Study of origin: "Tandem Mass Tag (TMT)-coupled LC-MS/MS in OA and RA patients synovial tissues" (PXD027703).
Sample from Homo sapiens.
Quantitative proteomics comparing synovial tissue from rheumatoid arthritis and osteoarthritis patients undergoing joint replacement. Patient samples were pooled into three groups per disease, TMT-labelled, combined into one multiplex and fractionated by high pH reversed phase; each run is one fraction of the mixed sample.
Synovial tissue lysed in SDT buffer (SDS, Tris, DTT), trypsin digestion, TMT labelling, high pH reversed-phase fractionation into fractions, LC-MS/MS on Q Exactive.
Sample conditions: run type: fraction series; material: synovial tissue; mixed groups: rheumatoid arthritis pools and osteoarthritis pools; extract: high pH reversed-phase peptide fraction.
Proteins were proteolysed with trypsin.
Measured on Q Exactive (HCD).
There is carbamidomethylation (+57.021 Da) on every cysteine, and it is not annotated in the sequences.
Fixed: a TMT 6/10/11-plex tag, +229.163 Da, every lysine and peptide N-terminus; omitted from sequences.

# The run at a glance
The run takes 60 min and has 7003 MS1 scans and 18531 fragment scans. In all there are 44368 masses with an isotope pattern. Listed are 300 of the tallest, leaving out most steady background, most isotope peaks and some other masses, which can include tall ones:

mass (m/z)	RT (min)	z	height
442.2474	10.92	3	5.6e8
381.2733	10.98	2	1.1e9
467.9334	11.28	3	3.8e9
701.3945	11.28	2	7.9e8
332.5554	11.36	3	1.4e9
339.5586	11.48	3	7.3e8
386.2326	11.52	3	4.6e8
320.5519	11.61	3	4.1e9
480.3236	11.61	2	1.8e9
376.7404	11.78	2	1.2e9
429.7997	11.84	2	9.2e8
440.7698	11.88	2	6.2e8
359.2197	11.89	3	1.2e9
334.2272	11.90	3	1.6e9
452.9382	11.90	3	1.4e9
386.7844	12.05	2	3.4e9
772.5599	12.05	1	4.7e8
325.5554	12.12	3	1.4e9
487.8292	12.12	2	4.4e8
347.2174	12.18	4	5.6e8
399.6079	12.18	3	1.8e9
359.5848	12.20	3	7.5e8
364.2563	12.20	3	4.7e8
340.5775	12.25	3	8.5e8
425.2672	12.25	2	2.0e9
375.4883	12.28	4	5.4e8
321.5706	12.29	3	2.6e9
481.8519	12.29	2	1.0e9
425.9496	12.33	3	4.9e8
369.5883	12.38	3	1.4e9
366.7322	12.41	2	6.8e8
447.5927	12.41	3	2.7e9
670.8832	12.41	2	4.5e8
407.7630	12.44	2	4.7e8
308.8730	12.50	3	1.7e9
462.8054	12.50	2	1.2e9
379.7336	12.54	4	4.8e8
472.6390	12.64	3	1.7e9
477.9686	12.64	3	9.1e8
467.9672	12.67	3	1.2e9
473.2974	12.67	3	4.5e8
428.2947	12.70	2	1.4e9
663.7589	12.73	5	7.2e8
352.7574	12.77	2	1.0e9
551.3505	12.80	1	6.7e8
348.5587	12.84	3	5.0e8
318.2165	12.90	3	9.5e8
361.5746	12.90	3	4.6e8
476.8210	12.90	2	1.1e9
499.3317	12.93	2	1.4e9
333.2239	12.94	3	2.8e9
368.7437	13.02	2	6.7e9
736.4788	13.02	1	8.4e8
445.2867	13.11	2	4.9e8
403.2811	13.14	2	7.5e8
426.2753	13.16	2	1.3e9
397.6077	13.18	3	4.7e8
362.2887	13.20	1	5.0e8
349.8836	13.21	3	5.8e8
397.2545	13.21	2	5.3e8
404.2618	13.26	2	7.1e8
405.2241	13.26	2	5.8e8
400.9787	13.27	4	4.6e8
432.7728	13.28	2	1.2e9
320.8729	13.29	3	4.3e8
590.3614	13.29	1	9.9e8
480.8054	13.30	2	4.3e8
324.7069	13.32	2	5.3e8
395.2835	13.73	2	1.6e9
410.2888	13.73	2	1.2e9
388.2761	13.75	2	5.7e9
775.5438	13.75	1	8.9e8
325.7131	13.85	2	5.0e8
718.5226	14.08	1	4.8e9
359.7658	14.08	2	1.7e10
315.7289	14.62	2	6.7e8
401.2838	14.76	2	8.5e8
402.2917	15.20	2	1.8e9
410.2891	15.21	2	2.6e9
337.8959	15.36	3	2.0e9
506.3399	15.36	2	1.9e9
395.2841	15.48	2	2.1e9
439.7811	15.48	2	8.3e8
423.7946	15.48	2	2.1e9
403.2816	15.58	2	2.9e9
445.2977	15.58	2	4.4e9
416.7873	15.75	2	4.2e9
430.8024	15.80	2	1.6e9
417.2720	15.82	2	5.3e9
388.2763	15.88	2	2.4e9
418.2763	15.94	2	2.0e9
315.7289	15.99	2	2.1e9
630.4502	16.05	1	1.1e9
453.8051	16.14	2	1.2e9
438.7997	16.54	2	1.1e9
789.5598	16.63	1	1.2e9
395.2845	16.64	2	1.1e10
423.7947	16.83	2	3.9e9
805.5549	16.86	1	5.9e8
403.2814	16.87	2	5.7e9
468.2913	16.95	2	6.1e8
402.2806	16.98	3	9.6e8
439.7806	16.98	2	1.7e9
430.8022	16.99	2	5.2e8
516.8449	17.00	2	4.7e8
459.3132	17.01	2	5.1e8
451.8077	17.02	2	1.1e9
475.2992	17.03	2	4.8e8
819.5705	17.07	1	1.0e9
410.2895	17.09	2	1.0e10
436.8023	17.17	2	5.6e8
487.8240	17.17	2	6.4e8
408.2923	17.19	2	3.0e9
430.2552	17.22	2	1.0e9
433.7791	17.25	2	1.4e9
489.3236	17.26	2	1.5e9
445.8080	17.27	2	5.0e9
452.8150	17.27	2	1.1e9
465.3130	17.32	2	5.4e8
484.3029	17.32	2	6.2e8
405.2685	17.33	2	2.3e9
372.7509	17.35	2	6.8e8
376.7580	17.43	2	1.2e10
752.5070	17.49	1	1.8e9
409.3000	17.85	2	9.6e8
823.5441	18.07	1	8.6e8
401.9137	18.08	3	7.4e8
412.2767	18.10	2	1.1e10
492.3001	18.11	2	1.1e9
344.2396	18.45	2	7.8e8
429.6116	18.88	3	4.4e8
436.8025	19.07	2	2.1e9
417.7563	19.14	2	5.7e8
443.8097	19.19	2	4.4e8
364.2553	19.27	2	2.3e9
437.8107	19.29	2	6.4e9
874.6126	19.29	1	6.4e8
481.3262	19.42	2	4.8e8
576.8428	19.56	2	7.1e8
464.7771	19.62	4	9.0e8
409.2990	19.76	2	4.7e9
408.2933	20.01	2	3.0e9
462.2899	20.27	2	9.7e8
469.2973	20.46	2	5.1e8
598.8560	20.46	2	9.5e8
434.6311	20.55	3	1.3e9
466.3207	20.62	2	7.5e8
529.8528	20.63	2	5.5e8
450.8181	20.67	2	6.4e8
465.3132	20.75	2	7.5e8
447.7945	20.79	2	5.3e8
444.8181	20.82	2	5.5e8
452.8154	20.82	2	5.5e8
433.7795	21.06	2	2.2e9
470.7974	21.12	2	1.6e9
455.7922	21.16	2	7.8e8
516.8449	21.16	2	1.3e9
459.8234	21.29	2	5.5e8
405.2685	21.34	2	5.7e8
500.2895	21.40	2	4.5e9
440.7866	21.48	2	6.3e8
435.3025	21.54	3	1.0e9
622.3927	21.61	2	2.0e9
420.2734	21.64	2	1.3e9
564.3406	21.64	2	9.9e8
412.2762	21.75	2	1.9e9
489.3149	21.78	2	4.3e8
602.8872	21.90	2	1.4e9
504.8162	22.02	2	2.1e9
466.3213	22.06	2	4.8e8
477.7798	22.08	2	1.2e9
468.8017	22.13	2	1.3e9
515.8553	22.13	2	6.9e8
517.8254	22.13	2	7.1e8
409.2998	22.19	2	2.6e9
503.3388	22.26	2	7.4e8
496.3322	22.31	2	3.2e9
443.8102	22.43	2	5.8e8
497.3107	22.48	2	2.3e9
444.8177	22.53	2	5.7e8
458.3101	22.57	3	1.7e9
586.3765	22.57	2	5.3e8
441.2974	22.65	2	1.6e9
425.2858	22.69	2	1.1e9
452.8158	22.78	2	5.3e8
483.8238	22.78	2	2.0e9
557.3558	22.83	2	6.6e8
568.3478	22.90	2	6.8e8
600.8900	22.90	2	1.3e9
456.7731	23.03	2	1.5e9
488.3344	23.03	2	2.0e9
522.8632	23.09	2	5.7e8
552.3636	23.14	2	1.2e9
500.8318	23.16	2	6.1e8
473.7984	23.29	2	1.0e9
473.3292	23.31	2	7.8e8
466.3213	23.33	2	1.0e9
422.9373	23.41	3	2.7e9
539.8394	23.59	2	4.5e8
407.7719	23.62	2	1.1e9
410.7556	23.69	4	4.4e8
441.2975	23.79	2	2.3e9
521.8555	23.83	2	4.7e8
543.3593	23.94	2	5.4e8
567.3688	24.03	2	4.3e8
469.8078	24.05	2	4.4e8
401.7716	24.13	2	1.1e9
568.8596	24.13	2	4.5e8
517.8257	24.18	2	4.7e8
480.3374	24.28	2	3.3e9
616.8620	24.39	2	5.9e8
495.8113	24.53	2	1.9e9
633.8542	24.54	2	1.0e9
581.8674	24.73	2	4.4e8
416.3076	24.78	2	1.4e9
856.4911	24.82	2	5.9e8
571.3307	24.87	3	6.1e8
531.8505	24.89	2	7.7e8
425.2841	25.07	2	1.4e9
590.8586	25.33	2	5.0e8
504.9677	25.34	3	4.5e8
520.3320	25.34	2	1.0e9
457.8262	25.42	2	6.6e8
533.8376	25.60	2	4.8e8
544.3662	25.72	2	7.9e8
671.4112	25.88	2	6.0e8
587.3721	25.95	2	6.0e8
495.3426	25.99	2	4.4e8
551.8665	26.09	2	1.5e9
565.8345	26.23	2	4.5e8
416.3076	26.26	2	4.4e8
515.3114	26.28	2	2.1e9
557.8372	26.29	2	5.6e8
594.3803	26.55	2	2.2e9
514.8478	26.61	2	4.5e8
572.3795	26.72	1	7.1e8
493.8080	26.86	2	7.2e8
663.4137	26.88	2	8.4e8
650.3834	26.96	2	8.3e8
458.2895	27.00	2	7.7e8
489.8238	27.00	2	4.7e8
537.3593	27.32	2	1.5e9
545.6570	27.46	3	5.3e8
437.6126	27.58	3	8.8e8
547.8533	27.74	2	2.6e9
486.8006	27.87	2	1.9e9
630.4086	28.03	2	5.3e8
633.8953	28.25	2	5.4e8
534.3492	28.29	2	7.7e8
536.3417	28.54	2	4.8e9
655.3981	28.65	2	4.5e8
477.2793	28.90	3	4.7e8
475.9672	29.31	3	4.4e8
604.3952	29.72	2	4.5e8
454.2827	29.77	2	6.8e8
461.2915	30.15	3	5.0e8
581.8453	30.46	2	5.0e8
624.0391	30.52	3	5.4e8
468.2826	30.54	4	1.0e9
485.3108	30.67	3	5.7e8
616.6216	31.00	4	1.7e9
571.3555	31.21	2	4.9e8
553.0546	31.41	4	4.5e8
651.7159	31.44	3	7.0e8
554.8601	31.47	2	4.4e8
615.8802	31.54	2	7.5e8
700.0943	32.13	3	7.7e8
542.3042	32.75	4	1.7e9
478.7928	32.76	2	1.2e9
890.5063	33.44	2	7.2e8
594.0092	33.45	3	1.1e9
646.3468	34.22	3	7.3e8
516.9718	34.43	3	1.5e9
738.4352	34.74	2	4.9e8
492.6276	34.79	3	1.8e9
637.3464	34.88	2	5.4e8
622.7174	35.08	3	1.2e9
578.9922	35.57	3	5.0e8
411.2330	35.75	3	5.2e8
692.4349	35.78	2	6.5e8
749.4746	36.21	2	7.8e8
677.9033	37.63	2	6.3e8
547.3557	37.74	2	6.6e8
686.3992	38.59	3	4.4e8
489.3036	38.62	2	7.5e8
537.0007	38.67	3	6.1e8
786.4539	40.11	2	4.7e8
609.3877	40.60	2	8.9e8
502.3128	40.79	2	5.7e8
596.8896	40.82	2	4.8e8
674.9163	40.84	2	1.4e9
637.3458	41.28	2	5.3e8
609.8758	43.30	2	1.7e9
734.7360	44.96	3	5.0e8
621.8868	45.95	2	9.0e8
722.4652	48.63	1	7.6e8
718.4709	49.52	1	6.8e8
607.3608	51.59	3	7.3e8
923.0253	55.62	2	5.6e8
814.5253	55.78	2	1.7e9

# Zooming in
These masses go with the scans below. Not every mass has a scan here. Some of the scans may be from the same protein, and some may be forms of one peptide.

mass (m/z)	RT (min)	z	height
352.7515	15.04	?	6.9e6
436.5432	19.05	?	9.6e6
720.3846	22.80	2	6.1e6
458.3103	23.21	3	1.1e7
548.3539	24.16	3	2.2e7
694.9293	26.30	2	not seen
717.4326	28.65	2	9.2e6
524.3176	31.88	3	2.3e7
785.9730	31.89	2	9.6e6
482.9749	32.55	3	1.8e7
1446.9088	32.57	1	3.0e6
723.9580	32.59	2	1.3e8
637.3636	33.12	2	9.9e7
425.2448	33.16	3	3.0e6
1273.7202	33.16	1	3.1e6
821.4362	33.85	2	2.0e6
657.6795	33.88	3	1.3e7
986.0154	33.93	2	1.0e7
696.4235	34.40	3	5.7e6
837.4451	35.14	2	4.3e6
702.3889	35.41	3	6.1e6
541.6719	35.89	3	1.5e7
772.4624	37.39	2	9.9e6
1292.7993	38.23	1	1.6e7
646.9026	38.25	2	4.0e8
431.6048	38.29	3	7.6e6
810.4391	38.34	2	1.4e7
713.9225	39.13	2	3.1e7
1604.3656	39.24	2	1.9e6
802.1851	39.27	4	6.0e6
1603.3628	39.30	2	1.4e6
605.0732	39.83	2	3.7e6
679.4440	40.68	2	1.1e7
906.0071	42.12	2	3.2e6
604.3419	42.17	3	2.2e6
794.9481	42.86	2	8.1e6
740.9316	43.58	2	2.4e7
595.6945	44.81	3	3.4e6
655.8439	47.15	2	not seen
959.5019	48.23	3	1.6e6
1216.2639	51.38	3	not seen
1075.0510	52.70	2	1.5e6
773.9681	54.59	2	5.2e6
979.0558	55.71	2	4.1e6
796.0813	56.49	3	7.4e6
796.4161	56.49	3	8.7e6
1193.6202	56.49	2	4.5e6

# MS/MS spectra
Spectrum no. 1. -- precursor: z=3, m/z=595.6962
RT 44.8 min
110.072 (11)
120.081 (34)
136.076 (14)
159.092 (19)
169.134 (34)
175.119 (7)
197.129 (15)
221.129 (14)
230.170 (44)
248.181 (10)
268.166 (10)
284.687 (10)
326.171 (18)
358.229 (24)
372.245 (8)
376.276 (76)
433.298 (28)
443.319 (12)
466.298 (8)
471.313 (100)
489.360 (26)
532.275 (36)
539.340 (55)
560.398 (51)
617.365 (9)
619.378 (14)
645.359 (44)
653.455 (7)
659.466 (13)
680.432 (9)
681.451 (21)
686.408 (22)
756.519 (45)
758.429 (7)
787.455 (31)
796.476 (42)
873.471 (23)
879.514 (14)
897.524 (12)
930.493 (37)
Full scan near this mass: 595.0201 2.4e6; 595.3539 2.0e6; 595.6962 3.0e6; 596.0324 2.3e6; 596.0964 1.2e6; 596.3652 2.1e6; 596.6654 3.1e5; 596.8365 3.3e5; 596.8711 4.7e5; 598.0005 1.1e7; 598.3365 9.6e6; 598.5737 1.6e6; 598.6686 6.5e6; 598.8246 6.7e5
ID: AACLLDGVPVALK
P(correct): 99%
Lower-ranked matches: n/a
Assignments: 376.276 y(1), 489.360 y(2), 560.398 y(3), 659.466 y(4), 756.519 y(5), 372.245 b(2), 532.275 b(3), 645.359 b(4), 873.471 b(6), 930.493 b(7), 617.365 a(4), 268.166 int(PVA), 230.170 whole tag

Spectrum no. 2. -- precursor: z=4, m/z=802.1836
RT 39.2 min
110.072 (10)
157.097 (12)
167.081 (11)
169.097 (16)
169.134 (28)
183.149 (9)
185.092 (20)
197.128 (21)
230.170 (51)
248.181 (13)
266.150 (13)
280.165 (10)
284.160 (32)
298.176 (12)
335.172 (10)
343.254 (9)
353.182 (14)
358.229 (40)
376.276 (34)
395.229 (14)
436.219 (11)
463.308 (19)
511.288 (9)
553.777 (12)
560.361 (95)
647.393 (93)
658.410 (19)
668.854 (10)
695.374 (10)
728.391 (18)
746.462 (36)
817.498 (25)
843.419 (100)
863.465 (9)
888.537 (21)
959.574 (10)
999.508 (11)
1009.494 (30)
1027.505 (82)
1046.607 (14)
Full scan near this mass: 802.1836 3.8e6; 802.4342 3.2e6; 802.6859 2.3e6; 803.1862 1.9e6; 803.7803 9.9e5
ID: QPSWDPSPVSSTVPAPSPLSAAAVSPSK
P(correct): 90%
Lower-ranked matches: n/a
Assignments: 376.276 y(1), 463.308 y(2), 560.361 y(3), 647.393 y(4), 746.462 y(5), 817.498 y(6), 888.537 y(7), 959.574 y(8), 1046.607 y(9), 358.229 b(1), 728.391 b(4), 843.419 b(5), 1027.505 b(7), 1009.494 b(7)-H2O, 999.508 a(7), 157.097 int(PS-CO), 167.081 int(PS-H2O), 169.097 int(PA), 169.134 int(PV-CO), 185.092 int(PS), 197.128 int(PV), 266.150 int(PAP), 280.165 int(TVP-H2O), 284.160 int(SPV), 298.176 int(TVP), 353.182 int(PAPS), 395.229 int(PSPL), 511.288 int(PLSAAA), 230.170 whole tag

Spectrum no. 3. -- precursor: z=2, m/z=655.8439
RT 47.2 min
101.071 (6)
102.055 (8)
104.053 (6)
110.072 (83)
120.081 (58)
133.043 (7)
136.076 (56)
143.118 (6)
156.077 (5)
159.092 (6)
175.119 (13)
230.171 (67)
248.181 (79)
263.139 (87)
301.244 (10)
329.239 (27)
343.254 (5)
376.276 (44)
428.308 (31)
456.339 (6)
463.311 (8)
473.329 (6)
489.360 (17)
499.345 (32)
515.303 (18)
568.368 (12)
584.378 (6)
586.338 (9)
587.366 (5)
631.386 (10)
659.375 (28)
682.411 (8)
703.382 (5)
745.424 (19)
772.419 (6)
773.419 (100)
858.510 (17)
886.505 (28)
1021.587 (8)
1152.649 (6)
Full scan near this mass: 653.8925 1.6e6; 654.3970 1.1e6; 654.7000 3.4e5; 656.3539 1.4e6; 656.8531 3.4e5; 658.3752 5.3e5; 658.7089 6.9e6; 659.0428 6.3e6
ID: unidentified

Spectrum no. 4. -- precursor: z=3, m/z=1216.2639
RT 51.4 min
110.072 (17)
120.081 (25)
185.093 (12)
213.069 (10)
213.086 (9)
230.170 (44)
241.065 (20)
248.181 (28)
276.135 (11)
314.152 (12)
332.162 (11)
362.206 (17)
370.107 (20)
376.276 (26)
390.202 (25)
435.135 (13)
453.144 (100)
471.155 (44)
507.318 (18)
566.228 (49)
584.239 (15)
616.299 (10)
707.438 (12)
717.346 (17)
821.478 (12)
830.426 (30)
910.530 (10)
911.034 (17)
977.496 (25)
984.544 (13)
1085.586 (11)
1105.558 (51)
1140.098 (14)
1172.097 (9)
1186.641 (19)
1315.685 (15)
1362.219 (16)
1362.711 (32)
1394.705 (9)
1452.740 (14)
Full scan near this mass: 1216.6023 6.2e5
ID: CPETLFQPSFIGMESAGIHETTYNSIMK
P(correct): 90%
Lower-ranked matches: n/a
Assignments: 376.276 y(1), 507.318 y(2), 707.438 y(4), 821.478 y(5), 984.544 y(6), 1085.586 y(7), 1186.641 y(8), 1315.685 y(9), 1452.740 y(10), 390.202 b(1), 616.299 b(3), 717.346 b(4), 830.426 b(5), 977.496 b(6), 1105.558 b(7), 362.206 a(1), 185.093 int(PS), 276.135 int(FQ), 314.152 int(PSF-H2O), 332.162 int(PSF), 110.072 immonium H, 120.081 immonium F, 230.170 whole tag

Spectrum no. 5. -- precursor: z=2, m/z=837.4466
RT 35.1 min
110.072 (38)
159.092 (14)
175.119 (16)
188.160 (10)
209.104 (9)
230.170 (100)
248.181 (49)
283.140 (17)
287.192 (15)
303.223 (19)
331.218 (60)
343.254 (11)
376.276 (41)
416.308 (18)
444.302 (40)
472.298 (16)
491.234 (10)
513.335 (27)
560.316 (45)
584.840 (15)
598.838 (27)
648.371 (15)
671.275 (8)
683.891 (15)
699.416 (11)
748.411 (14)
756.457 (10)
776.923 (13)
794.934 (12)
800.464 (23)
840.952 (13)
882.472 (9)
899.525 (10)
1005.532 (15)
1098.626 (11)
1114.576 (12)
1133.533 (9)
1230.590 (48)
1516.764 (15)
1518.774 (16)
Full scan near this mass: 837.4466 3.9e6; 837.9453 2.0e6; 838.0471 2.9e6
ID: TLPGWNTDISNAR
P(correct): 90%
Lower-ranked matches: n/a
Assignments: 175.119 y(1), 560.316 y(5), 1133.533 y(10), 1230.590 y(11), 331.218 b(1), 444.302 b(2), 1114.576 b(8), 303.223 a(1), 416.308 a(2), 671.275 int(PGWNTD), 159.092 immonium W, 230.170 whole tag

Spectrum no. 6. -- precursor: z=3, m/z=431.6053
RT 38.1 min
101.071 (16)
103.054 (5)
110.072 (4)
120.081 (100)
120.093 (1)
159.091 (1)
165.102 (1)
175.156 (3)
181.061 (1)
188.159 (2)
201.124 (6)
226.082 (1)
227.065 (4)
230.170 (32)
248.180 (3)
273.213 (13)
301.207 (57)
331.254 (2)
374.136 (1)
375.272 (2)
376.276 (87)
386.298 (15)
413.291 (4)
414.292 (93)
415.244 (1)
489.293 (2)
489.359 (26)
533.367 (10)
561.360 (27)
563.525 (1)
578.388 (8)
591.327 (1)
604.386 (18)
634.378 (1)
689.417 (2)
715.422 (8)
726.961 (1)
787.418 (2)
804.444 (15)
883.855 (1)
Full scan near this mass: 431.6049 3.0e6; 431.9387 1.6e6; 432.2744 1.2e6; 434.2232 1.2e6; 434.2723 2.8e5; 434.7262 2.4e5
ID: ALFQDIK
P(correct): 99%
Lower-ranked matches: n/a
Assignments: 376.276 y(1), 489.359 y(2), 604.386 y(3), 301.207 b(1), 414.292 b(2), 561.360 b(3), 689.417 b(4), 804.444 b(5), 715.422 y(4)-NH3, 787.418 b(5)-NH3, 273.213 a(1), 386.298 a(2), 533.367 a(3), 101.071 immonium Q, 120.081 immonium F, 230.170 whole tag

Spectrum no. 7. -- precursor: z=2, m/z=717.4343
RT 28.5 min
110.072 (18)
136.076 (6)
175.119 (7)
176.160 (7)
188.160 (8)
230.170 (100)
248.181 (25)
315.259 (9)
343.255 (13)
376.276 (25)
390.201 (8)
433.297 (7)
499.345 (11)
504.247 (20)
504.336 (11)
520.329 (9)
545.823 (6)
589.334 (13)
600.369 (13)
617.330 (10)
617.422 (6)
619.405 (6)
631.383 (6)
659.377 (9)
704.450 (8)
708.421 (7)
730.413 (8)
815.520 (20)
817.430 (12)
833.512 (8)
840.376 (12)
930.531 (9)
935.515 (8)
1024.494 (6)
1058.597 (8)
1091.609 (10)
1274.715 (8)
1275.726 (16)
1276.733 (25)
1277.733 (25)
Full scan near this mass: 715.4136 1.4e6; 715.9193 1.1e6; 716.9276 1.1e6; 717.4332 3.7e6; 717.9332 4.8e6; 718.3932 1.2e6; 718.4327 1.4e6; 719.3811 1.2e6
ID: LRCASIQK
P(correct): 99%
Lower-ranked matches: n/a
Assignments: 376.276 y(1), 504.336 y(2), 617.422 y(3), 704.450 y(4), 935.515 y(6), 1091.609 y(7), 343.255 b(1), 659.377 b(3), 730.413 b(4), 930.531 b(6), 1058.597 b(7), 315.259 a(1), 631.383 a(3), 708.421 precursor-H2O(2+), 230.170 whole tag

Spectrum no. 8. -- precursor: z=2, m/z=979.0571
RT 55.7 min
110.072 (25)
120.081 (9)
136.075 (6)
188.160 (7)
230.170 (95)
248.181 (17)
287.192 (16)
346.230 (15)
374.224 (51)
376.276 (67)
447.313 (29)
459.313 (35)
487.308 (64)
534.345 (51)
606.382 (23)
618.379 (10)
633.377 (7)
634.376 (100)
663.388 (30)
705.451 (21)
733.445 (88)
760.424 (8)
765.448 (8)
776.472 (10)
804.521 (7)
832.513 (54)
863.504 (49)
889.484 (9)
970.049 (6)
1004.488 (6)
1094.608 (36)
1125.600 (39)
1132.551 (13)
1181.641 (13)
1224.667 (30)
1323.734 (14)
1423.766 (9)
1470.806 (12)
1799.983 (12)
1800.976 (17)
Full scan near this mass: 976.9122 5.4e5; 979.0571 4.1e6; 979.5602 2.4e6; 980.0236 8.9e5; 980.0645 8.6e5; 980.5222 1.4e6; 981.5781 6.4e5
ID: GSIFVVFDSIESAK
P(correct): 99%
Lower-ranked matches: n/a
Assignments: 376.276 y(1), 447.313 y(2), 534.345 y(3), 663.388 y(4), 776.472 y(5), 863.504 y(6), 1125.600 y(8), 1224.667 y(9), 1323.734 y(10), 1470.806 y(11), 287.192 b(1), 374.224 b(2), 487.308 b(3), 634.376 b(4), 733.445 b(5), 832.513 b(6), 1094.608 b(8), 1181.641 b(9), 1423.766 b(11), 346.230 a(2), 459.313 a(3), 606.382 a(4), 705.451 a(5), 804.521 a(6), 970.049 precursor-H2O(2+), 120.081 immonium F, 230.170 whole tag

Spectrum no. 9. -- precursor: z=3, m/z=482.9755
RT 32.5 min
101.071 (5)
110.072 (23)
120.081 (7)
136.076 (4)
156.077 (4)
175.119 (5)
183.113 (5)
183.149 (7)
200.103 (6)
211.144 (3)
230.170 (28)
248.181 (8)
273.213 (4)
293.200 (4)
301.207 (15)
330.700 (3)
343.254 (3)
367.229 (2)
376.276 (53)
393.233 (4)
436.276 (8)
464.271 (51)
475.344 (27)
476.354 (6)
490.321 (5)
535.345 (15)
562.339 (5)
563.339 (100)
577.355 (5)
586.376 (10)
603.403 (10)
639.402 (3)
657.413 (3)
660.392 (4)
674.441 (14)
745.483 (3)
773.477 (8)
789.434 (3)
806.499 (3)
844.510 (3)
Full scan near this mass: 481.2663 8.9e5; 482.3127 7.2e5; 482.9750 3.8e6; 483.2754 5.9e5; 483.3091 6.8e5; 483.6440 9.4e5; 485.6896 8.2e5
ID: AYVPIAQVK
P(correct): 99%
Lower-ranked matches: n/a
Assignments: 376.276 y(1), 475.344 y(2), 603.403 y(3), 674.441 y(4), 301.207 b(1), 464.271 b(2), 563.339 b(3), 660.392 b(4), 773.477 b(5), 844.510 b(6), 586.376 y(3)-NH3, 657.413 y(4)-NH3, 273.213 a(1), 436.276 a(2), 535.345 a(3), 745.483 a(5), 183.149 int(PI-CO), 200.103 int(AQ), 211.144 int(PI), 101.071 immonium Q, 136.076 immonium Y, 230.170 whole tag

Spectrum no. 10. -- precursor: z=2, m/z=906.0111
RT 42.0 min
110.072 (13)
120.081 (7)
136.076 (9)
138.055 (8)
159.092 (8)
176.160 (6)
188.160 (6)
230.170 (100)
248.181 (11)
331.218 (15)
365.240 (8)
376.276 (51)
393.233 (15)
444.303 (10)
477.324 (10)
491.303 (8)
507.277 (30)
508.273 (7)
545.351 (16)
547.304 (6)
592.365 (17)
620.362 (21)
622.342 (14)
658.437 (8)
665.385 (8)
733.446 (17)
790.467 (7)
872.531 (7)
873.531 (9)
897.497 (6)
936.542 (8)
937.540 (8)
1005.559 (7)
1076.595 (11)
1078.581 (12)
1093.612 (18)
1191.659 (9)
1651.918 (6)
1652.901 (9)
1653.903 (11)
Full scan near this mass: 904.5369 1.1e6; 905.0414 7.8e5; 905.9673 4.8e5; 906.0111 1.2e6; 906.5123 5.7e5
ID: YNILGTNAIMDK
P(correct): 99%
Lower-ranked matches: n/a
Assignments: 376.276 y(1), 491.303 y(2), 622.342 y(3), 1078.581 y(8), 1191.659 y(9), 393.233 b(1), 507.277 b(2), 620.362 b(3), 733.446 b(4), 790.467 b(5), 1005.559 b(7), 1076.595 b(8), 365.240 a(1), 592.365 a(3), 897.497 precursor-NH3(2+), 136.076 immonium Y, 230.170 whole tag

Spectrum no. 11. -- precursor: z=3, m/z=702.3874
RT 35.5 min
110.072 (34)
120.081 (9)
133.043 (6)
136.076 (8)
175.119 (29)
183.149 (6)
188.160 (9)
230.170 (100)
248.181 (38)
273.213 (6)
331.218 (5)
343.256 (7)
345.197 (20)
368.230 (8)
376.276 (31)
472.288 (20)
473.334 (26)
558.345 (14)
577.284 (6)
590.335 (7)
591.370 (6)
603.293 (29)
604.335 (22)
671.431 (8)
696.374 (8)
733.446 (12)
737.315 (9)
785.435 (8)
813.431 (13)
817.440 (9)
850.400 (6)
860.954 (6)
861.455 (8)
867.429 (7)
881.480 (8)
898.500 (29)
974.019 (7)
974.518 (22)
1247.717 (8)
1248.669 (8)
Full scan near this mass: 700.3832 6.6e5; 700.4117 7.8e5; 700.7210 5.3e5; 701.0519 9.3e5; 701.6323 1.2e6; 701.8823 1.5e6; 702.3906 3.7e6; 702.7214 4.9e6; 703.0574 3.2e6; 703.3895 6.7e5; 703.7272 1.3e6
ID: DMTCLKPSIESPLR
P(correct): 99%
Lower-ranked matches: n/a
Assignments: 175.119 y(1), 472.288 y(4), 898.500 y(8), 345.197 b(1), 577.284 b(3), 737.315 b(4), 850.400 b(5), 604.335 b(6)(2+), 696.374 b(8)(2+), 817.440 b(10)(2+), 860.954 b(11)(2+), 368.230 y(3)-NH3, 881.480 y(8)-NH3, 133.043 immonium C(cam), 230.170 whole tag, 861.455 b(11)(2+) 13C

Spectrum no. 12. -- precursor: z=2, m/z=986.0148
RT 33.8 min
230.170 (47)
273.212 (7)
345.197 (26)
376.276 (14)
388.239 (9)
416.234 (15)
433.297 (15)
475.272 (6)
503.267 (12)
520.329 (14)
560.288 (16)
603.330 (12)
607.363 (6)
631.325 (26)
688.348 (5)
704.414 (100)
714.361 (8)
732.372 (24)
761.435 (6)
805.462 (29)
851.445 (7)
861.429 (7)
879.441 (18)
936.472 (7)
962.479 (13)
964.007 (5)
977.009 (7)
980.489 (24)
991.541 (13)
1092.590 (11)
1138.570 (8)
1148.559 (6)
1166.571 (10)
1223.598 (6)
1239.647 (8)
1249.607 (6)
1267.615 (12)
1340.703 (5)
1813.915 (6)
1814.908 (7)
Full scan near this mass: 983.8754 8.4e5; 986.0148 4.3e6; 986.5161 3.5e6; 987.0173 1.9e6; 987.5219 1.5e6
ID: DASGATFTWTPSSGK
P(correct): 99%
Lower-ranked matches: n/a
Assignments: 376.276 y(1), 433.297 y(2), 520.329 y(3), 607.363 y(4), 704.414 y(5), 805.462 y(6), 991.541 y(7), 1092.590 y(8), 1239.647 y(9), 1340.703 y(10), 345.197 b(1), 416.234 b(2), 503.267 b(3), 560.288 b(4), 631.325 b(5), 732.372 b(6), 879.441 b(7), 980.489 b(8), 1166.571 b(9), 1267.615 b(10), 714.361 b(6)-H2O, 861.429 b(7)-H2O, 962.479 b(8)-H2O, 1148.559 b(9)-H2O, 1249.607 b(10)-H2O, 388.239 a(2), 475.272 a(3), 603.330 a(5), 851.445 a(7), 1138.570 a(9), 977.009 precursor-H2O(2+), 230.170 whole tag

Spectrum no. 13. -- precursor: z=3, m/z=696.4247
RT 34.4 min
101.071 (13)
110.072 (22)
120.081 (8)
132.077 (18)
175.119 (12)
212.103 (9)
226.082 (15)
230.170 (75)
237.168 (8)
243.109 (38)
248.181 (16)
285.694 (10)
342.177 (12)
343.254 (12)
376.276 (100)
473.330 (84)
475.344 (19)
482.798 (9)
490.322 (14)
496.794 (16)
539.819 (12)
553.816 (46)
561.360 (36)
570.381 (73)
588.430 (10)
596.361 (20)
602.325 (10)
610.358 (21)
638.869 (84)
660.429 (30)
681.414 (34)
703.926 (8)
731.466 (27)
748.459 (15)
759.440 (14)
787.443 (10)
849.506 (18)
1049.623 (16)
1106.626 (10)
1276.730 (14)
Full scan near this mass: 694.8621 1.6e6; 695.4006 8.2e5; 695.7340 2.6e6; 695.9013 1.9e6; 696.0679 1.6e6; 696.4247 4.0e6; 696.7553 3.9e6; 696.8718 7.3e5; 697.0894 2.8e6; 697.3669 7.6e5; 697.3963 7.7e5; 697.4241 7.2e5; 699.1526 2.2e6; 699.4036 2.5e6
ID: EKFENLGIQPPK
P(correct): 90%
Lower-ranked matches: n/a
Assignments: 376.276 y(1), 473.330 y(2), 237.168 y(2)(2+), 570.381 y(3), 285.694 y(3)(2+), 496.794 b(4)(2+), 1106.626 b(5), 553.816 b(5)(2+), 610.358 b(6)(2+), 1276.730 b(7), 638.869 b(7)(2+), 759.440 b(9)(2+), 681.414 y(4)-NH3, 101.071 immonium Q, 120.081 immonium F, 230.170 whole tag

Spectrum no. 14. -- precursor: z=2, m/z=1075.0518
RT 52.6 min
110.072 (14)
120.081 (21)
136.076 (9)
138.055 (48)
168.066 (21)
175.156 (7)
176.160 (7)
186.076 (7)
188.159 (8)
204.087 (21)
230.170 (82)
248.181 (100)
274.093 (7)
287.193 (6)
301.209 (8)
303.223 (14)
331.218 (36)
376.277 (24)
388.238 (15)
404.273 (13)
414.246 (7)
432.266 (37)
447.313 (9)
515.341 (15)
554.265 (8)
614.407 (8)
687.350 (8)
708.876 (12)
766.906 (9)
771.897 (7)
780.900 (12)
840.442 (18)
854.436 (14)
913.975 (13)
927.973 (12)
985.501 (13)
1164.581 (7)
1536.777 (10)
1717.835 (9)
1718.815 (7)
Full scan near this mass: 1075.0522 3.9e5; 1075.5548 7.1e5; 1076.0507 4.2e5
ID: unassigned

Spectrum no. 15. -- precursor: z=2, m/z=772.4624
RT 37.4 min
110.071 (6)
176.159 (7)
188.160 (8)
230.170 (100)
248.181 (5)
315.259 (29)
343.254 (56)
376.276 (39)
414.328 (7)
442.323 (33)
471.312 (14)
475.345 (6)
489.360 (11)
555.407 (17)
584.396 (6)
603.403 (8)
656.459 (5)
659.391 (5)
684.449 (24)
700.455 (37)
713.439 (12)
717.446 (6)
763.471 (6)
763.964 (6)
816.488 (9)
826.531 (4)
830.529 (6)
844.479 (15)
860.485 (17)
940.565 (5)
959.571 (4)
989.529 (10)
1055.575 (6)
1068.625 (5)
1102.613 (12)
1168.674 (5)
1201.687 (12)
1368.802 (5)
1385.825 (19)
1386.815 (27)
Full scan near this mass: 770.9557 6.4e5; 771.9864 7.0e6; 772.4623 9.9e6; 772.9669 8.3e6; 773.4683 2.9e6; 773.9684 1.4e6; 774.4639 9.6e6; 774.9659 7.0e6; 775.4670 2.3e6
ID: LVLECPNLK
P(correct): 90%
Lower-ranked matches: n/a
Assignments: 376.276 y(1), 489.360 y(2), 603.403 y(3), 700.455 y(4), 860.485 y(5), 989.529 y(6), 1102.613 y(7), 1201.687 y(8), 343.254 b(1), 442.323 b(2), 555.407 b(3), 684.449 b(4), 844.479 b(5), 1055.575 b(7), 315.259 a(1), 414.328 a(2), 656.459 a(4), 816.488 a(5), 230.170 whole tag

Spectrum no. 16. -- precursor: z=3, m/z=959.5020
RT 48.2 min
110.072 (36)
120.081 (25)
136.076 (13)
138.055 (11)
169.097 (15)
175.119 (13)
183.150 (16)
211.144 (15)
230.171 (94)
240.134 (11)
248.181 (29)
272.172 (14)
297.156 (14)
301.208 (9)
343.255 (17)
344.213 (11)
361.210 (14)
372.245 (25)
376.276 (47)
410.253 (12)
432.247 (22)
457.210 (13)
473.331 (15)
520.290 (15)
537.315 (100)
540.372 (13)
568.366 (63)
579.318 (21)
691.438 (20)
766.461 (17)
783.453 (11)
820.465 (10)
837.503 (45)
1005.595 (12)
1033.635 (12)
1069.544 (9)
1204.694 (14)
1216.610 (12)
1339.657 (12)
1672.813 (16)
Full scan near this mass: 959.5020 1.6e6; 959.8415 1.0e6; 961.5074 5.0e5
ID: AAPVPTAPAAGAPLMDFGNDFVPPAPR
P(correct): 99%
Lower-ranked matches: n/a
Assignments: 175.119 y(1), 272.172 y(2), 537.315 y(5), 783.453 y(7), 1069.544 y(10), 1216.610 y(11), 1672.813 y(15), 301.208 b(1), 372.245 b(2), 568.366 b(4), 766.461 b(6), 837.503 b(7), 1005.595 b(9), 1204.694 b(12), 520.290 y(5)-NH3, 540.372 a(4), 169.097 int(AP), 183.150 int(PL-CO), 211.144 int(PL), 240.134 int(APA), 297.156 int(PAAG), 457.210 int(PLMD), 120.081 immonium F, 230.171 whole tag

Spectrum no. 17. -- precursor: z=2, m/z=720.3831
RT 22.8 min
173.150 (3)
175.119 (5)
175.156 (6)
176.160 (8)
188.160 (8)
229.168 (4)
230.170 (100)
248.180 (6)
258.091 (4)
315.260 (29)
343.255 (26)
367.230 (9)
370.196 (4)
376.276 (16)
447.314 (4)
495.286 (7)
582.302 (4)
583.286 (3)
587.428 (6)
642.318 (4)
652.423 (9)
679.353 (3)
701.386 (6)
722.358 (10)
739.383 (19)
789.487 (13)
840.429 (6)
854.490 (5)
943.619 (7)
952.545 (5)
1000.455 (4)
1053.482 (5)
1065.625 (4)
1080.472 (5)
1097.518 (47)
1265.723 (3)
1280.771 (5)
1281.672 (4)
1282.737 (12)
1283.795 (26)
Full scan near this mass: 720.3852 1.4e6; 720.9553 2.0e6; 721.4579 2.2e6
ID: LPCTPPGAGQGR
P(correct): 90%
Lower-ranked matches: n/a
Assignments: 175.119 y(1), 739.383 y(8), 370.196 y(8)(2+), 840.429 y(9), 1000.455 y(10), 1097.518 y(11), 343.255 b(1), 701.386 b(4), 722.358 y(8)-NH3, 315.260 a(1), 230.170 whole tag

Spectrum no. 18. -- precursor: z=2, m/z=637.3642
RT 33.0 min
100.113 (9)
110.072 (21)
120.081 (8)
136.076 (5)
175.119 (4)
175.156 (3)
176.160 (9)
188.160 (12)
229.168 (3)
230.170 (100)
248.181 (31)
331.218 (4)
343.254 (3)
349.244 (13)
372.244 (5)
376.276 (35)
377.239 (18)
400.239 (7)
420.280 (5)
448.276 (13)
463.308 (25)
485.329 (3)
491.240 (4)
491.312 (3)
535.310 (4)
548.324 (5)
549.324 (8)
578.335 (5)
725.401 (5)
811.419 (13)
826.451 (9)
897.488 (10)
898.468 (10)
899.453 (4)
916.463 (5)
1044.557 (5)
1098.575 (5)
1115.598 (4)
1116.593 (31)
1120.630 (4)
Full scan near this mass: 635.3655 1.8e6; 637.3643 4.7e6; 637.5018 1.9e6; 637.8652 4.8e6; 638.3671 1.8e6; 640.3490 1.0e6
ID: FASTFDK
P(correct): 98%
Lower-ranked matches: n/a
Assignments: 376.276 y(1), 826.451 y(5), 897.488 y(6), 377.239 b(1), 448.276 b(2), 535.310 b(3), 349.244 a(1), 420.280 a(2), 120.081 immonium F, 230.170 whole tag

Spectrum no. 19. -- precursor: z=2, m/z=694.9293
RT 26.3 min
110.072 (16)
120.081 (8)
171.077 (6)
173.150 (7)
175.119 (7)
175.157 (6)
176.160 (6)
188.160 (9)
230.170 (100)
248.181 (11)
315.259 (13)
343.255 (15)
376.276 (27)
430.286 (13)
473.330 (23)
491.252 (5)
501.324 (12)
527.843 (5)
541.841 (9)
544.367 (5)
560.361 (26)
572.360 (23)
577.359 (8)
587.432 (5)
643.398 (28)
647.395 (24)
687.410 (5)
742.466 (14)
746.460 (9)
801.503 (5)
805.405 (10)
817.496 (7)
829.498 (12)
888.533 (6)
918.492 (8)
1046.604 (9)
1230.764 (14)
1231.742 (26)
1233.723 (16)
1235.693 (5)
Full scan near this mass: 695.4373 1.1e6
Compared with scan 2, the neutral mass is about 1816.86 Da lighter. Shared peaks include that scan's y(1), y(3), y(4), y(5), y(6), y(7) and y(9).
ID: LSAAAVSPSK
P(correct): 99%
Lower-ranked matches: n/a
Assignments: 376.276 y(1), 560.361 y(3), 647.395 y(4), 746.460 y(5), 817.496 y(6), 888.533 y(7), 1046.604 y(9), 343.255 b(1), 430.286 b(2), 501.324 b(3), 572.360 b(4), 643.398 b(5), 742.466 b(6), 829.498 b(7), 315.259 a(1), 473.330 a(3), 544.367 a(4), 801.503 a(7), 230.170 whole tag

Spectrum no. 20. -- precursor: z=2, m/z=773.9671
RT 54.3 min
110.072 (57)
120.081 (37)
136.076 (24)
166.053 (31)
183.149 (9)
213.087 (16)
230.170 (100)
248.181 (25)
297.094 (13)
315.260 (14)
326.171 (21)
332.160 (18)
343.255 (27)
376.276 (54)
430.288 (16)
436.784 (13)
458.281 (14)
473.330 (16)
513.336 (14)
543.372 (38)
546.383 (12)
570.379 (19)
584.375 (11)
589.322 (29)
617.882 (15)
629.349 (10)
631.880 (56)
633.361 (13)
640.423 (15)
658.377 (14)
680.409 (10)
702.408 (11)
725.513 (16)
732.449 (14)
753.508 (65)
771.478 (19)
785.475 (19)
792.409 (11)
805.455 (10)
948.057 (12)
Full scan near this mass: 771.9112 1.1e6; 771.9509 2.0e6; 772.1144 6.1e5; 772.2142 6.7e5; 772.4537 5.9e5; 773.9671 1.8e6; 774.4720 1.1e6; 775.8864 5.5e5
ID: LMDLLGEGLK
P(correct): 98%
Lower-ranked matches: n/a
Assignments: 376.276 y(1), 546.383 y(3), 732.449 y(5), 343.255 b(1), 589.322 b(3), 702.408 b(4), 315.260 a(1), 230.170 whole tag

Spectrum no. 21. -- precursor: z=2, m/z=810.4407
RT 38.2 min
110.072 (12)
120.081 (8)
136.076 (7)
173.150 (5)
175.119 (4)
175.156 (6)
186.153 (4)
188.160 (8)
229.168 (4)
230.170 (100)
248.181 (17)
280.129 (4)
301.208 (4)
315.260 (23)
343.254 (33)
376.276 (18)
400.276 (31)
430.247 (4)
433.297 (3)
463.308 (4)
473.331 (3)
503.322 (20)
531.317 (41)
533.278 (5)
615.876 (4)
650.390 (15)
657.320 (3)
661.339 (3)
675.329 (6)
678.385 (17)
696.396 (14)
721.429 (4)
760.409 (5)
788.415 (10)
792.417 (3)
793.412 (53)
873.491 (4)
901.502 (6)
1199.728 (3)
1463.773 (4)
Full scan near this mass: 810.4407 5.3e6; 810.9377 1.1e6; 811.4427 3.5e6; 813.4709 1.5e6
ID: AEFNYSVGFK
P(correct): 85%
Lower-ranked matches: n/a
Assignments: 376.276 y(1), 301.208 b(1), 430.247 b(2), 120.081 immonium F, 136.076 immonium Y, 230.170 whole tag

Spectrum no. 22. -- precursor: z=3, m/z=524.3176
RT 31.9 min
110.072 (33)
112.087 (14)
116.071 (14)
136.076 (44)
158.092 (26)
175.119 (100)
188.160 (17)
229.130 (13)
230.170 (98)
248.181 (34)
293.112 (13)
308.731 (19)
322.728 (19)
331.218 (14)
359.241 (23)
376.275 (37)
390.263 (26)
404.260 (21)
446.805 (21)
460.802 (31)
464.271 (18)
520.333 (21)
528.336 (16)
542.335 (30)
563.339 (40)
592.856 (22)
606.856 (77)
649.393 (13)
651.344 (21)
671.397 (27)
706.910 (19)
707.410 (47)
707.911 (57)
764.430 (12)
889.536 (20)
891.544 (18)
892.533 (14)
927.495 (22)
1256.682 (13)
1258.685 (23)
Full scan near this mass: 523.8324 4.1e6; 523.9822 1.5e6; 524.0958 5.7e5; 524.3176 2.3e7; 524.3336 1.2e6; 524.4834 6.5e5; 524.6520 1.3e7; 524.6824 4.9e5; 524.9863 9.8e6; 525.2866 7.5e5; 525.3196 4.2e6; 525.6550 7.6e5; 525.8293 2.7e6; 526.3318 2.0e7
ID: GKYLYEIAR
P(correct): 99%
Lower-ranked matches: n/a
Assignments: 175.119 y(1), 359.241 y(3), 651.344 y(5), 764.430 y(6), 927.495 y(7), 322.728 b(2)(2+), 404.260 b(3)(2+), 460.802 b(4)(2+), 542.335 b(5)(2+), 606.856 b(6)(2+), 158.092 y(1)-NH3, 229.130 y(2)-NH3, 112.087 immonium R-NH3, 136.076 immonium Y, 230.170 whole tag

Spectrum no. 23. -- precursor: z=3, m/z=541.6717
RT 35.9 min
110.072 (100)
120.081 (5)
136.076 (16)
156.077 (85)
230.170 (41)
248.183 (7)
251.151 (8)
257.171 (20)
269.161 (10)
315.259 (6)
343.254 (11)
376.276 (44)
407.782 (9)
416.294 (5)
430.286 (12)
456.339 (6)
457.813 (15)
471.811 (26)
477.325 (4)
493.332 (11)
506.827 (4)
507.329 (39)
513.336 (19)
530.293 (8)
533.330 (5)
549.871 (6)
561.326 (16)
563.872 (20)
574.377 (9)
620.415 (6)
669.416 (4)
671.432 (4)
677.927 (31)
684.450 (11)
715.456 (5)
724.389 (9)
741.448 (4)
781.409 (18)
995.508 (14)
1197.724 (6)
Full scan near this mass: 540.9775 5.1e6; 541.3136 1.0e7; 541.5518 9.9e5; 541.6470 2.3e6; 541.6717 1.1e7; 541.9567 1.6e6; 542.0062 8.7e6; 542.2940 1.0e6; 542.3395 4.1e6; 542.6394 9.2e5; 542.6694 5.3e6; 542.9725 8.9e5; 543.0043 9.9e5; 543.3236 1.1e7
ID: KLNQALLDLH
P(correct): 99%
Lower-ranked matches: n/a
Assignments: 156.077 y(1), 269.161 y(2), 407.782 b(3)(2+), 471.811 b(4)(2+), 507.329 b(5)(2+), 563.872 b(6)(2+), 620.415 b(7)(2+), 677.927 b(8)(2+), 251.151 y(2)-H2O, 669.416 b(8)-NH3(2+), 110.072 immonium H, 230.170 whole tag

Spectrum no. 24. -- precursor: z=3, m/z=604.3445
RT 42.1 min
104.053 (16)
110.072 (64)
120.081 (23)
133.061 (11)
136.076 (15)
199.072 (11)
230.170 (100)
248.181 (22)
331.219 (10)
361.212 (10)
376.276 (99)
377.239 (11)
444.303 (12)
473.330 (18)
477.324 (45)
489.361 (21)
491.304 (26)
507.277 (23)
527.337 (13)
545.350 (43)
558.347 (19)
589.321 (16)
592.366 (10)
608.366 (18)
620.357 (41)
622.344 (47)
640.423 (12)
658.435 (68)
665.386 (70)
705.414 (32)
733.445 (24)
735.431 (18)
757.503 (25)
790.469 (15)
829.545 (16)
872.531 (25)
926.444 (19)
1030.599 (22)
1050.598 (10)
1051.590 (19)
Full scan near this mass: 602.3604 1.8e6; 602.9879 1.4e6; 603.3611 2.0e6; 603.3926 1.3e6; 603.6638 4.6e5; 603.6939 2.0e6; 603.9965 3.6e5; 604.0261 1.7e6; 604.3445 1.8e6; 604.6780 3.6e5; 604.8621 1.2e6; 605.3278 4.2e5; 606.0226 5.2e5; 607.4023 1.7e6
The same neutral mass as scan 10, in a different charge state and at about the same time. The peaks in common include that scan's b(2), b(3), b(4), b(5), y(1), y(2) and y(3).
ID: YNILGTNAIMDK
P(correct): 99%
Lower-ranked matches: n/a
Assignments: 376.276 y(1), 491.304 y(2), 622.344 y(3), 735.431 y(4), 507.277 b(2), 620.357 b(3), 733.445 b(4), 790.469 b(5), 592.366 a(3), 104.053 immonium M, 136.076 immonium Y, 230.170 whole tag

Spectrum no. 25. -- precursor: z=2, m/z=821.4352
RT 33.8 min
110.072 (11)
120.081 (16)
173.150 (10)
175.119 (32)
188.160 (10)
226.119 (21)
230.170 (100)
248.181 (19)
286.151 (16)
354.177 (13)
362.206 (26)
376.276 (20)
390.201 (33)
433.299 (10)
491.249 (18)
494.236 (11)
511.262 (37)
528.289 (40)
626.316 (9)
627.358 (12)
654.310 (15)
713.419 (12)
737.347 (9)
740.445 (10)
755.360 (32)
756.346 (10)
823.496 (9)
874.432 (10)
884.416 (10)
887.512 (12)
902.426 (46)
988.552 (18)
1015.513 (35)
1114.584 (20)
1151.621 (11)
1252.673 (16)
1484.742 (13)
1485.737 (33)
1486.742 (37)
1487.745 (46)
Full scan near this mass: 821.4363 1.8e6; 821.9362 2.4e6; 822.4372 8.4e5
ID: CTYTFIVPQQR
P(correct): 99%
Lower-ranked matches: n/a
Assignments: 175.119 y(1), 528.289 y(4), 627.358 y(5), 740.445 y(6), 887.512 y(7), 988.552 y(8), 1151.621 y(9), 1252.673 y(10), 390.201 b(1), 491.249 b(2), 654.310 b(3), 755.360 b(4), 902.426 b(5), 1015.513 b(6), 1114.584 b(7), 286.151 y(2)-NH3, 511.262 y(4)-NH3, 737.347 b(4)-H2O, 884.416 b(5)-H2O, 362.206 a(1), 626.316 a(3), 874.432 a(5), 226.119 int(PQ), 354.177 int(PQQ), 120.081 immonium F, 230.170 whole tag

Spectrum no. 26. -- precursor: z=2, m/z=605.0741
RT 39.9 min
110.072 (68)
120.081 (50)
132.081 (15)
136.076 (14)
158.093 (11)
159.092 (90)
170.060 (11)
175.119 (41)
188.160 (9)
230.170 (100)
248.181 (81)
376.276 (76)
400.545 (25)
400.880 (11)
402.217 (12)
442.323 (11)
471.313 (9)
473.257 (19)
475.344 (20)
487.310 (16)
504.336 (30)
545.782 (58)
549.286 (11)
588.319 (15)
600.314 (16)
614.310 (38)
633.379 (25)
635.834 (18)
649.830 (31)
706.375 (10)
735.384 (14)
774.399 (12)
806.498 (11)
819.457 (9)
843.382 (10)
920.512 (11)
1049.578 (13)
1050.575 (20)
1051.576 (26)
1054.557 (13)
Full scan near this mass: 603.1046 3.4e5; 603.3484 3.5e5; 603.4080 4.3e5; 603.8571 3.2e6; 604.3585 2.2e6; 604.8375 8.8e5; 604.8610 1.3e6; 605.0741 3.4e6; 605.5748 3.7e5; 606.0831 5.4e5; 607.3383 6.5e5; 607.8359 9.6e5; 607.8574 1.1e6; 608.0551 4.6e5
ID: no reliable match

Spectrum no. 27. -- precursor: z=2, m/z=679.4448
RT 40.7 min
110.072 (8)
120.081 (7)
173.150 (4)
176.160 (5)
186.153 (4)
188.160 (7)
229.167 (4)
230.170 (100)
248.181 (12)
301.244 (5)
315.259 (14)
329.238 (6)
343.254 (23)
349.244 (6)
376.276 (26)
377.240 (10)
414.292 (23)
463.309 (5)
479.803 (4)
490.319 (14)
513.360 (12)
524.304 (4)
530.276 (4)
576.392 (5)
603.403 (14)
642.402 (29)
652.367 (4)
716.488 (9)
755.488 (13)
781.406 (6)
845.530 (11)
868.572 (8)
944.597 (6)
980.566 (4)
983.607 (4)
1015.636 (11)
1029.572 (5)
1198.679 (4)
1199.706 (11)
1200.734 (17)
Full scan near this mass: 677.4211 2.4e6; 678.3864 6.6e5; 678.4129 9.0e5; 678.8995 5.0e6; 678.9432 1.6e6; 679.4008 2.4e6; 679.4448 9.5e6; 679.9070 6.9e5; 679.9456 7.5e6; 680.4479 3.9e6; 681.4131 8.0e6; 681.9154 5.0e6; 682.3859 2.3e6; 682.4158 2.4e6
ID: LAVEILNK
P(correct): 99%
Lower-ranked matches: n/a
Assignments: 376.276 y(1), 490.319 y(2), 603.403 y(3), 716.488 y(4), 845.530 y(5), 944.597 y(6), 1015.636 y(7), 343.254 b(1), 414.292 b(2), 513.360 b(3), 642.402 b(4), 755.488 b(5), 868.572 b(6), 315.259 a(1), 230.170 whole tag

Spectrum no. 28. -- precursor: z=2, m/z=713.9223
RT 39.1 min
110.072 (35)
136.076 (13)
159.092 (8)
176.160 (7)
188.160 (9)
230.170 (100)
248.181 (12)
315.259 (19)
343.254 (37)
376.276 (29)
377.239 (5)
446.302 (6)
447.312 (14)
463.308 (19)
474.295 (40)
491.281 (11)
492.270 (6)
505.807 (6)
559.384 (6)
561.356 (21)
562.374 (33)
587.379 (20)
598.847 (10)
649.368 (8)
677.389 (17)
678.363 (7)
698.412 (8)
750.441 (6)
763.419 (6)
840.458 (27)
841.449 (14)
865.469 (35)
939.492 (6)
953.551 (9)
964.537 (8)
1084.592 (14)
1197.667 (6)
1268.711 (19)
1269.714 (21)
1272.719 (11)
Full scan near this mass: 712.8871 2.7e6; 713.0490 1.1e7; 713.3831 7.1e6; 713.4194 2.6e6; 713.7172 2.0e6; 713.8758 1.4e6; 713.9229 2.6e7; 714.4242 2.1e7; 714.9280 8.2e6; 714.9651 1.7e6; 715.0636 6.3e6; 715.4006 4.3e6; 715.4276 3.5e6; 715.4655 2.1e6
ID: LMIYDVSK
P(correct): 99%
Lower-ranked matches: n/a
Assignments: 376.276 y(1), 463.308 y(2), 562.374 y(3), 953.551 y(6), 1084.592 y(7), 343.254 b(1), 474.295 b(2), 587.379 b(3), 750.441 b(4), 865.469 b(5), 964.537 b(6), 315.259 a(1), 446.302 a(2), 559.384 a(3), 136.076 immonium Y, 230.170 whole tag

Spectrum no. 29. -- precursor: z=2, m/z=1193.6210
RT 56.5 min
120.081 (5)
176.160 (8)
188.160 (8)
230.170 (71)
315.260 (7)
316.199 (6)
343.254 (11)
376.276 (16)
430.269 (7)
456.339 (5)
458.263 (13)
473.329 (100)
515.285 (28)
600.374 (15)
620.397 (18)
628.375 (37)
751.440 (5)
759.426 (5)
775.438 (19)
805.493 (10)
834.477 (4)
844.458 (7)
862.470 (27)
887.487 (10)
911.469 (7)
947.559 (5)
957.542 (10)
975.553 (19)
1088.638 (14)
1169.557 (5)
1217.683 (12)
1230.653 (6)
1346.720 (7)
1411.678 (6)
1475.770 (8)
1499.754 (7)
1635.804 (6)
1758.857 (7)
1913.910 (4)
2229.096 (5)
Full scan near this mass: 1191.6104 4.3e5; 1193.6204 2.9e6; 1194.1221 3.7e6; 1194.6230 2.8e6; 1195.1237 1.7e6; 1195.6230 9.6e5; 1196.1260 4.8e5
ID: PMGIFSILEEECMFPK
P(correct): 90%
Lower-ranked matches: n/a
Assignments: 376.276 y(1), 473.329 y(2), 620.397 y(3), 751.440 y(4), 911.469 y(5), 1169.557 y(7), 1411.678 y(9), 1758.857 y(12), 458.263 b(2), 515.285 b(3), 628.375 b(4), 775.438 b(5), 862.470 b(6), 975.553 b(7), 1088.638 b(8), 1217.683 b(9), 1346.720 b(10), 1475.770 b(11), 1635.804 b(12), 1913.910 b(14), 844.458 b(6)-H2O, 957.542 b(7)-H2O, 430.269 a(2), 600.374 a(4), 834.477 a(6), 947.559 a(7), 120.081 immonium F, 230.170 whole tag

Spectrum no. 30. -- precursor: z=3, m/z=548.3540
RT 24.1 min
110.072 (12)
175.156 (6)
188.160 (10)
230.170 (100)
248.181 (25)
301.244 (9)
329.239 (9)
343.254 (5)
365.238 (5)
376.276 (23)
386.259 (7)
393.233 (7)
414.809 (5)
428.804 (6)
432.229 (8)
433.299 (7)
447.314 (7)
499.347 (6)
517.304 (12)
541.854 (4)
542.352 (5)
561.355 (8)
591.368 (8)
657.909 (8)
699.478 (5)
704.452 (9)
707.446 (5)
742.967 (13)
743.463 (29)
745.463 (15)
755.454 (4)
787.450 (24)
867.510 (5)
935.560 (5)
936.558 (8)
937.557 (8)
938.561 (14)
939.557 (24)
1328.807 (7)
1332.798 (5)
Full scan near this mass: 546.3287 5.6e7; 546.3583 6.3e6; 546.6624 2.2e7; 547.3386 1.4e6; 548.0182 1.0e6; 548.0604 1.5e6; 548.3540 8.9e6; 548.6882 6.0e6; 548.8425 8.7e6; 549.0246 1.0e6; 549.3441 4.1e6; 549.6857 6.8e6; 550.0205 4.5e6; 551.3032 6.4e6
ID: VGLKPEANK
P(correct): 98%
Lower-ranked matches: n/a
Assignments: 376.276 y(1), 561.355 y(3), 787.450 y(5), 657.909 y(8)(2+), 329.239 b(1), 386.259 b(2), 499.347 b(3), 428.804 b(4)(2+), 541.854 b(6)(2+), 301.244 a(1), 542.352 precursor-H2O(3+), 230.170 whole tag

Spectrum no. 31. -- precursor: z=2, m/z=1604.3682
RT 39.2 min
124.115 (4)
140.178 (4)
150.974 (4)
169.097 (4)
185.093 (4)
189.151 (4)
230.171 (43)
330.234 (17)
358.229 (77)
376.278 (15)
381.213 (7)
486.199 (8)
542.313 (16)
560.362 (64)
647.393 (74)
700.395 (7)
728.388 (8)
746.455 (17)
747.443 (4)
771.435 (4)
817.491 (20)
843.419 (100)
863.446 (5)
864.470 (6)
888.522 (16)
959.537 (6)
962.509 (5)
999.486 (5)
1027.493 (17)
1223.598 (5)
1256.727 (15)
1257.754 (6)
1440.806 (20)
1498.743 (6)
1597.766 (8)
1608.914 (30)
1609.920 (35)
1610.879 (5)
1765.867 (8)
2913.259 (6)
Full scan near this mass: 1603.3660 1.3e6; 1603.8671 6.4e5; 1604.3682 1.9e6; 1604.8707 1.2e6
ID: QPSWDPSPVSSTVPAPSPLSAAAVSPSK selected as M+2
P(correct): 99%
Lower-ranked matches: n/a
Assignments: 376.278 y(1), 560.362 y(3), 647.393 y(4), 746.455 y(5), 817.491 y(6), 888.522 y(7), 1256.727 y(11), 1440.806 y(13), 1608.914 y(15), 358.229 b(1), 542.313 b(3), 728.388 b(4), 843.419 b(5), 1027.493 b(7), 1498.743 b(12), 1765.867 b(15), 747.443 y(14)-H2O(2+), 330.234 a(1), 700.395 a(4), 169.097 int(PA), 185.093 int(PS), 381.213 int(PSPV), 486.199 int(PSWD), 230.171 whole tag, 1609.920 y(15) 13C

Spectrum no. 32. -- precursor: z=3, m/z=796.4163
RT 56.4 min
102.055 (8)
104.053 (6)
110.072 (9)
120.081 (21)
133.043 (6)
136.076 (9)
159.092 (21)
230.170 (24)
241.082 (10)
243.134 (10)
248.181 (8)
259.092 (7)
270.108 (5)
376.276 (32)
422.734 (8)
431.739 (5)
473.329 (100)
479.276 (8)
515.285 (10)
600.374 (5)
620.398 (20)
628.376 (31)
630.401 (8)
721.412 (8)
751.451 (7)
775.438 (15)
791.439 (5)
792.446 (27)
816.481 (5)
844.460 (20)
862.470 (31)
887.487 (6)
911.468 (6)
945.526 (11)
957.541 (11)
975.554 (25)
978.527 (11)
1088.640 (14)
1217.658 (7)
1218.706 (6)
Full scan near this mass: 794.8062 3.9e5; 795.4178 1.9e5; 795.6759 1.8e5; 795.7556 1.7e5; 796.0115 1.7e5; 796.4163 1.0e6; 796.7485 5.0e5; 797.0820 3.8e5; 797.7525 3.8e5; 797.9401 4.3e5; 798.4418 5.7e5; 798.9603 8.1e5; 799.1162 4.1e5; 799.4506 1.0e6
ID: PMGIFSILEEECMFPK selected as M+1
P(correct): 90%
Lower-ranked matches: n/a
Assignments: 376.276 y(1), 473.329 y(2), 620.398 y(3), 911.468 y(5), 515.285 b(3), 628.376 b(4), 775.438 b(5), 862.470 b(6), 975.554 b(7), 1088.640 b(8), 844.460 b(6)-H2O, 957.541 b(7)-H2O, 600.374 a(4), 241.082 int(EE-H2O), 243.134 int(LE), 259.092 int(EE), 102.055 immonium E, 104.053 immonium M, 120.081 immonium F, 133.043 immonium C(cam), 230.170 whole tag

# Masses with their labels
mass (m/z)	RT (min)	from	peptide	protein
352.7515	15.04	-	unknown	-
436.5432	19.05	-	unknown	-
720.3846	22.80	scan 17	LPCTPPGAGQGR	MXRA5
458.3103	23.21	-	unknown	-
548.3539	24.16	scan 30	VGLKPEANK	MXRA5
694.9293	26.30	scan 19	LSAAAVSPSK	RTN4
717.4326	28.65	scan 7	LRCASIQK	ALB of Bos taurus, a contaminant
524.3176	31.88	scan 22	GKYLYEIAR	ALB of Bos taurus, a contaminant
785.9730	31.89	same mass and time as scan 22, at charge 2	GKYLYEIAR	ALB of Bos taurus, a contaminant
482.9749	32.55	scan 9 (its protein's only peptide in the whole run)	AYVPIAQVK	GPNMB (rests on one peptide)
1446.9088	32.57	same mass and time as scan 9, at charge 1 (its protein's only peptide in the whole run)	AYVPIAQVK	GPNMB (rests on one peptide)
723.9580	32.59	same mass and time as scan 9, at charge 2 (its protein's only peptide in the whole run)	AYVPIAQVK	GPNMB (rests on one peptide)
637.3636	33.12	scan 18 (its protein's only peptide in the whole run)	FASTFDK	SERPINA10 (rests on one peptide)
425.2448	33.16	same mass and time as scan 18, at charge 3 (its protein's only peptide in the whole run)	FASTFDK	SERPINA10 (rests on one peptide)
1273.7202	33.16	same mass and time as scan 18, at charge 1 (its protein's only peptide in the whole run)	FASTFDK	SERPINA10 (rests on one peptide)
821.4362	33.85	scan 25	CTYTFIVPQQR	ANGPTL2
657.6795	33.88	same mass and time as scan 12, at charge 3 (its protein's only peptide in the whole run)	DASGATFTWTPSSGK	Immunoglobulin alpha-2 heavy chain (P0DOX2) (or a close relative) (rests on one peptide)
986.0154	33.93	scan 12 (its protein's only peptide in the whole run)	DASGATFTWTPSSGK	Immunoglobulin alpha-2 heavy chain (P0DOX2) (or a close relative) (rests on one peptide)
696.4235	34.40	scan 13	EKFENLGIQPPK	PSMC3
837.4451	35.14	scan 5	TLPGWNTDISNAR	ADSS2
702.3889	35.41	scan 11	DMTCLKPSIESPLR	MXRA5
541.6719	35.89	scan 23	KLNQALLDLH	FTL
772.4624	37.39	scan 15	LVLECPNLK	OSTC
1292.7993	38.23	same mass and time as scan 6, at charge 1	ALFQDIK	FTL
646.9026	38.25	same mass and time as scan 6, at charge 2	ALFQDIK	FTL
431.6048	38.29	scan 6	ALFQDIK	FTL
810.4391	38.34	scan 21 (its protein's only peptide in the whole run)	AEFNYSVGFK	APBB1IP (rests on one peptide)
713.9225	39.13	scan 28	LMIYDVSK	IGLV2-11
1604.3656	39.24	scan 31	QPSWDPSPVSSTVPAPSPLSAAAVSPSK selected as M+2	RTN4
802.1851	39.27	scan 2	QPSWDPSPVSSTVPAPSPLSAAAVSPSK	RTN4
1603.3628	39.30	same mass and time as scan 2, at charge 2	QPSWDPSPVSSTVPAPSPLSAAAVSPSK	RTN4
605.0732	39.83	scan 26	unknown	-
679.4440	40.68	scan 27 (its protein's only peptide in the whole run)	LAVEILNK	EIF2AK2 (rests on one peptide)
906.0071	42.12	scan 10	YNILGTNAIMDK	HNRNPUL1
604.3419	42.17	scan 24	YNILGTNAIMDK	HNRNPUL1
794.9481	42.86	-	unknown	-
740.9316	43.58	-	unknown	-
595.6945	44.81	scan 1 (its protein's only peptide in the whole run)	AACLLDGVPVALK	NEK7 (rests on one peptide)
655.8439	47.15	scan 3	unknown	-
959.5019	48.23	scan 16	AAPVPTAPAAGAPLMDFGNDFVPPAPR	RTN4
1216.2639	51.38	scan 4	CPETLFQPSFIGMESAGIHETTYNSIMK	ACTA2 (or a close relative)
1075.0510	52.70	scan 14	unknown	-
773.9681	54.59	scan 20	LMDLLGEGLK	RARS1
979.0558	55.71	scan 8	GSIFVVFDSIESAK	SSB
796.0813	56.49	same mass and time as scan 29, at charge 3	PMGIFSILEEECMFPK	MYH1 (or a close relative)
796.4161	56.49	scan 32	PMGIFSILEEECMFPK selected as M+1	MYH1 (or a close relative)
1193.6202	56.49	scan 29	PMGIFSILEEECMFPK	MYH1 (or a close relative)

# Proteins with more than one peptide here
- Scans 2, 16, 19 and 31: 3 peptides of Reticulon-4 (RTN4, Q9NQC3). These scans cover residues 65-91 and 105-132 of its 1192 residues.
- Scans 6 and 23: 2 peptides of Ferritin light chain (FTL, P02792). These scans cover residues 77-83 and 106-115 of its 175 residues.
- Scans 7 and 22: 2 peptides of Albumin (ALB, P02769, Bos taurus), a common contaminant. These scans cover residues 159-167 and 221-228 of its 607 residues.
- Scans 11, 17 and 30: 3 peptides of Matrix-remodeling-associated protein 5 (MXRA5, Q9NR99). These scans cover residues 272-285, 2633-2641 and 2657-2668 of its 2828 residues.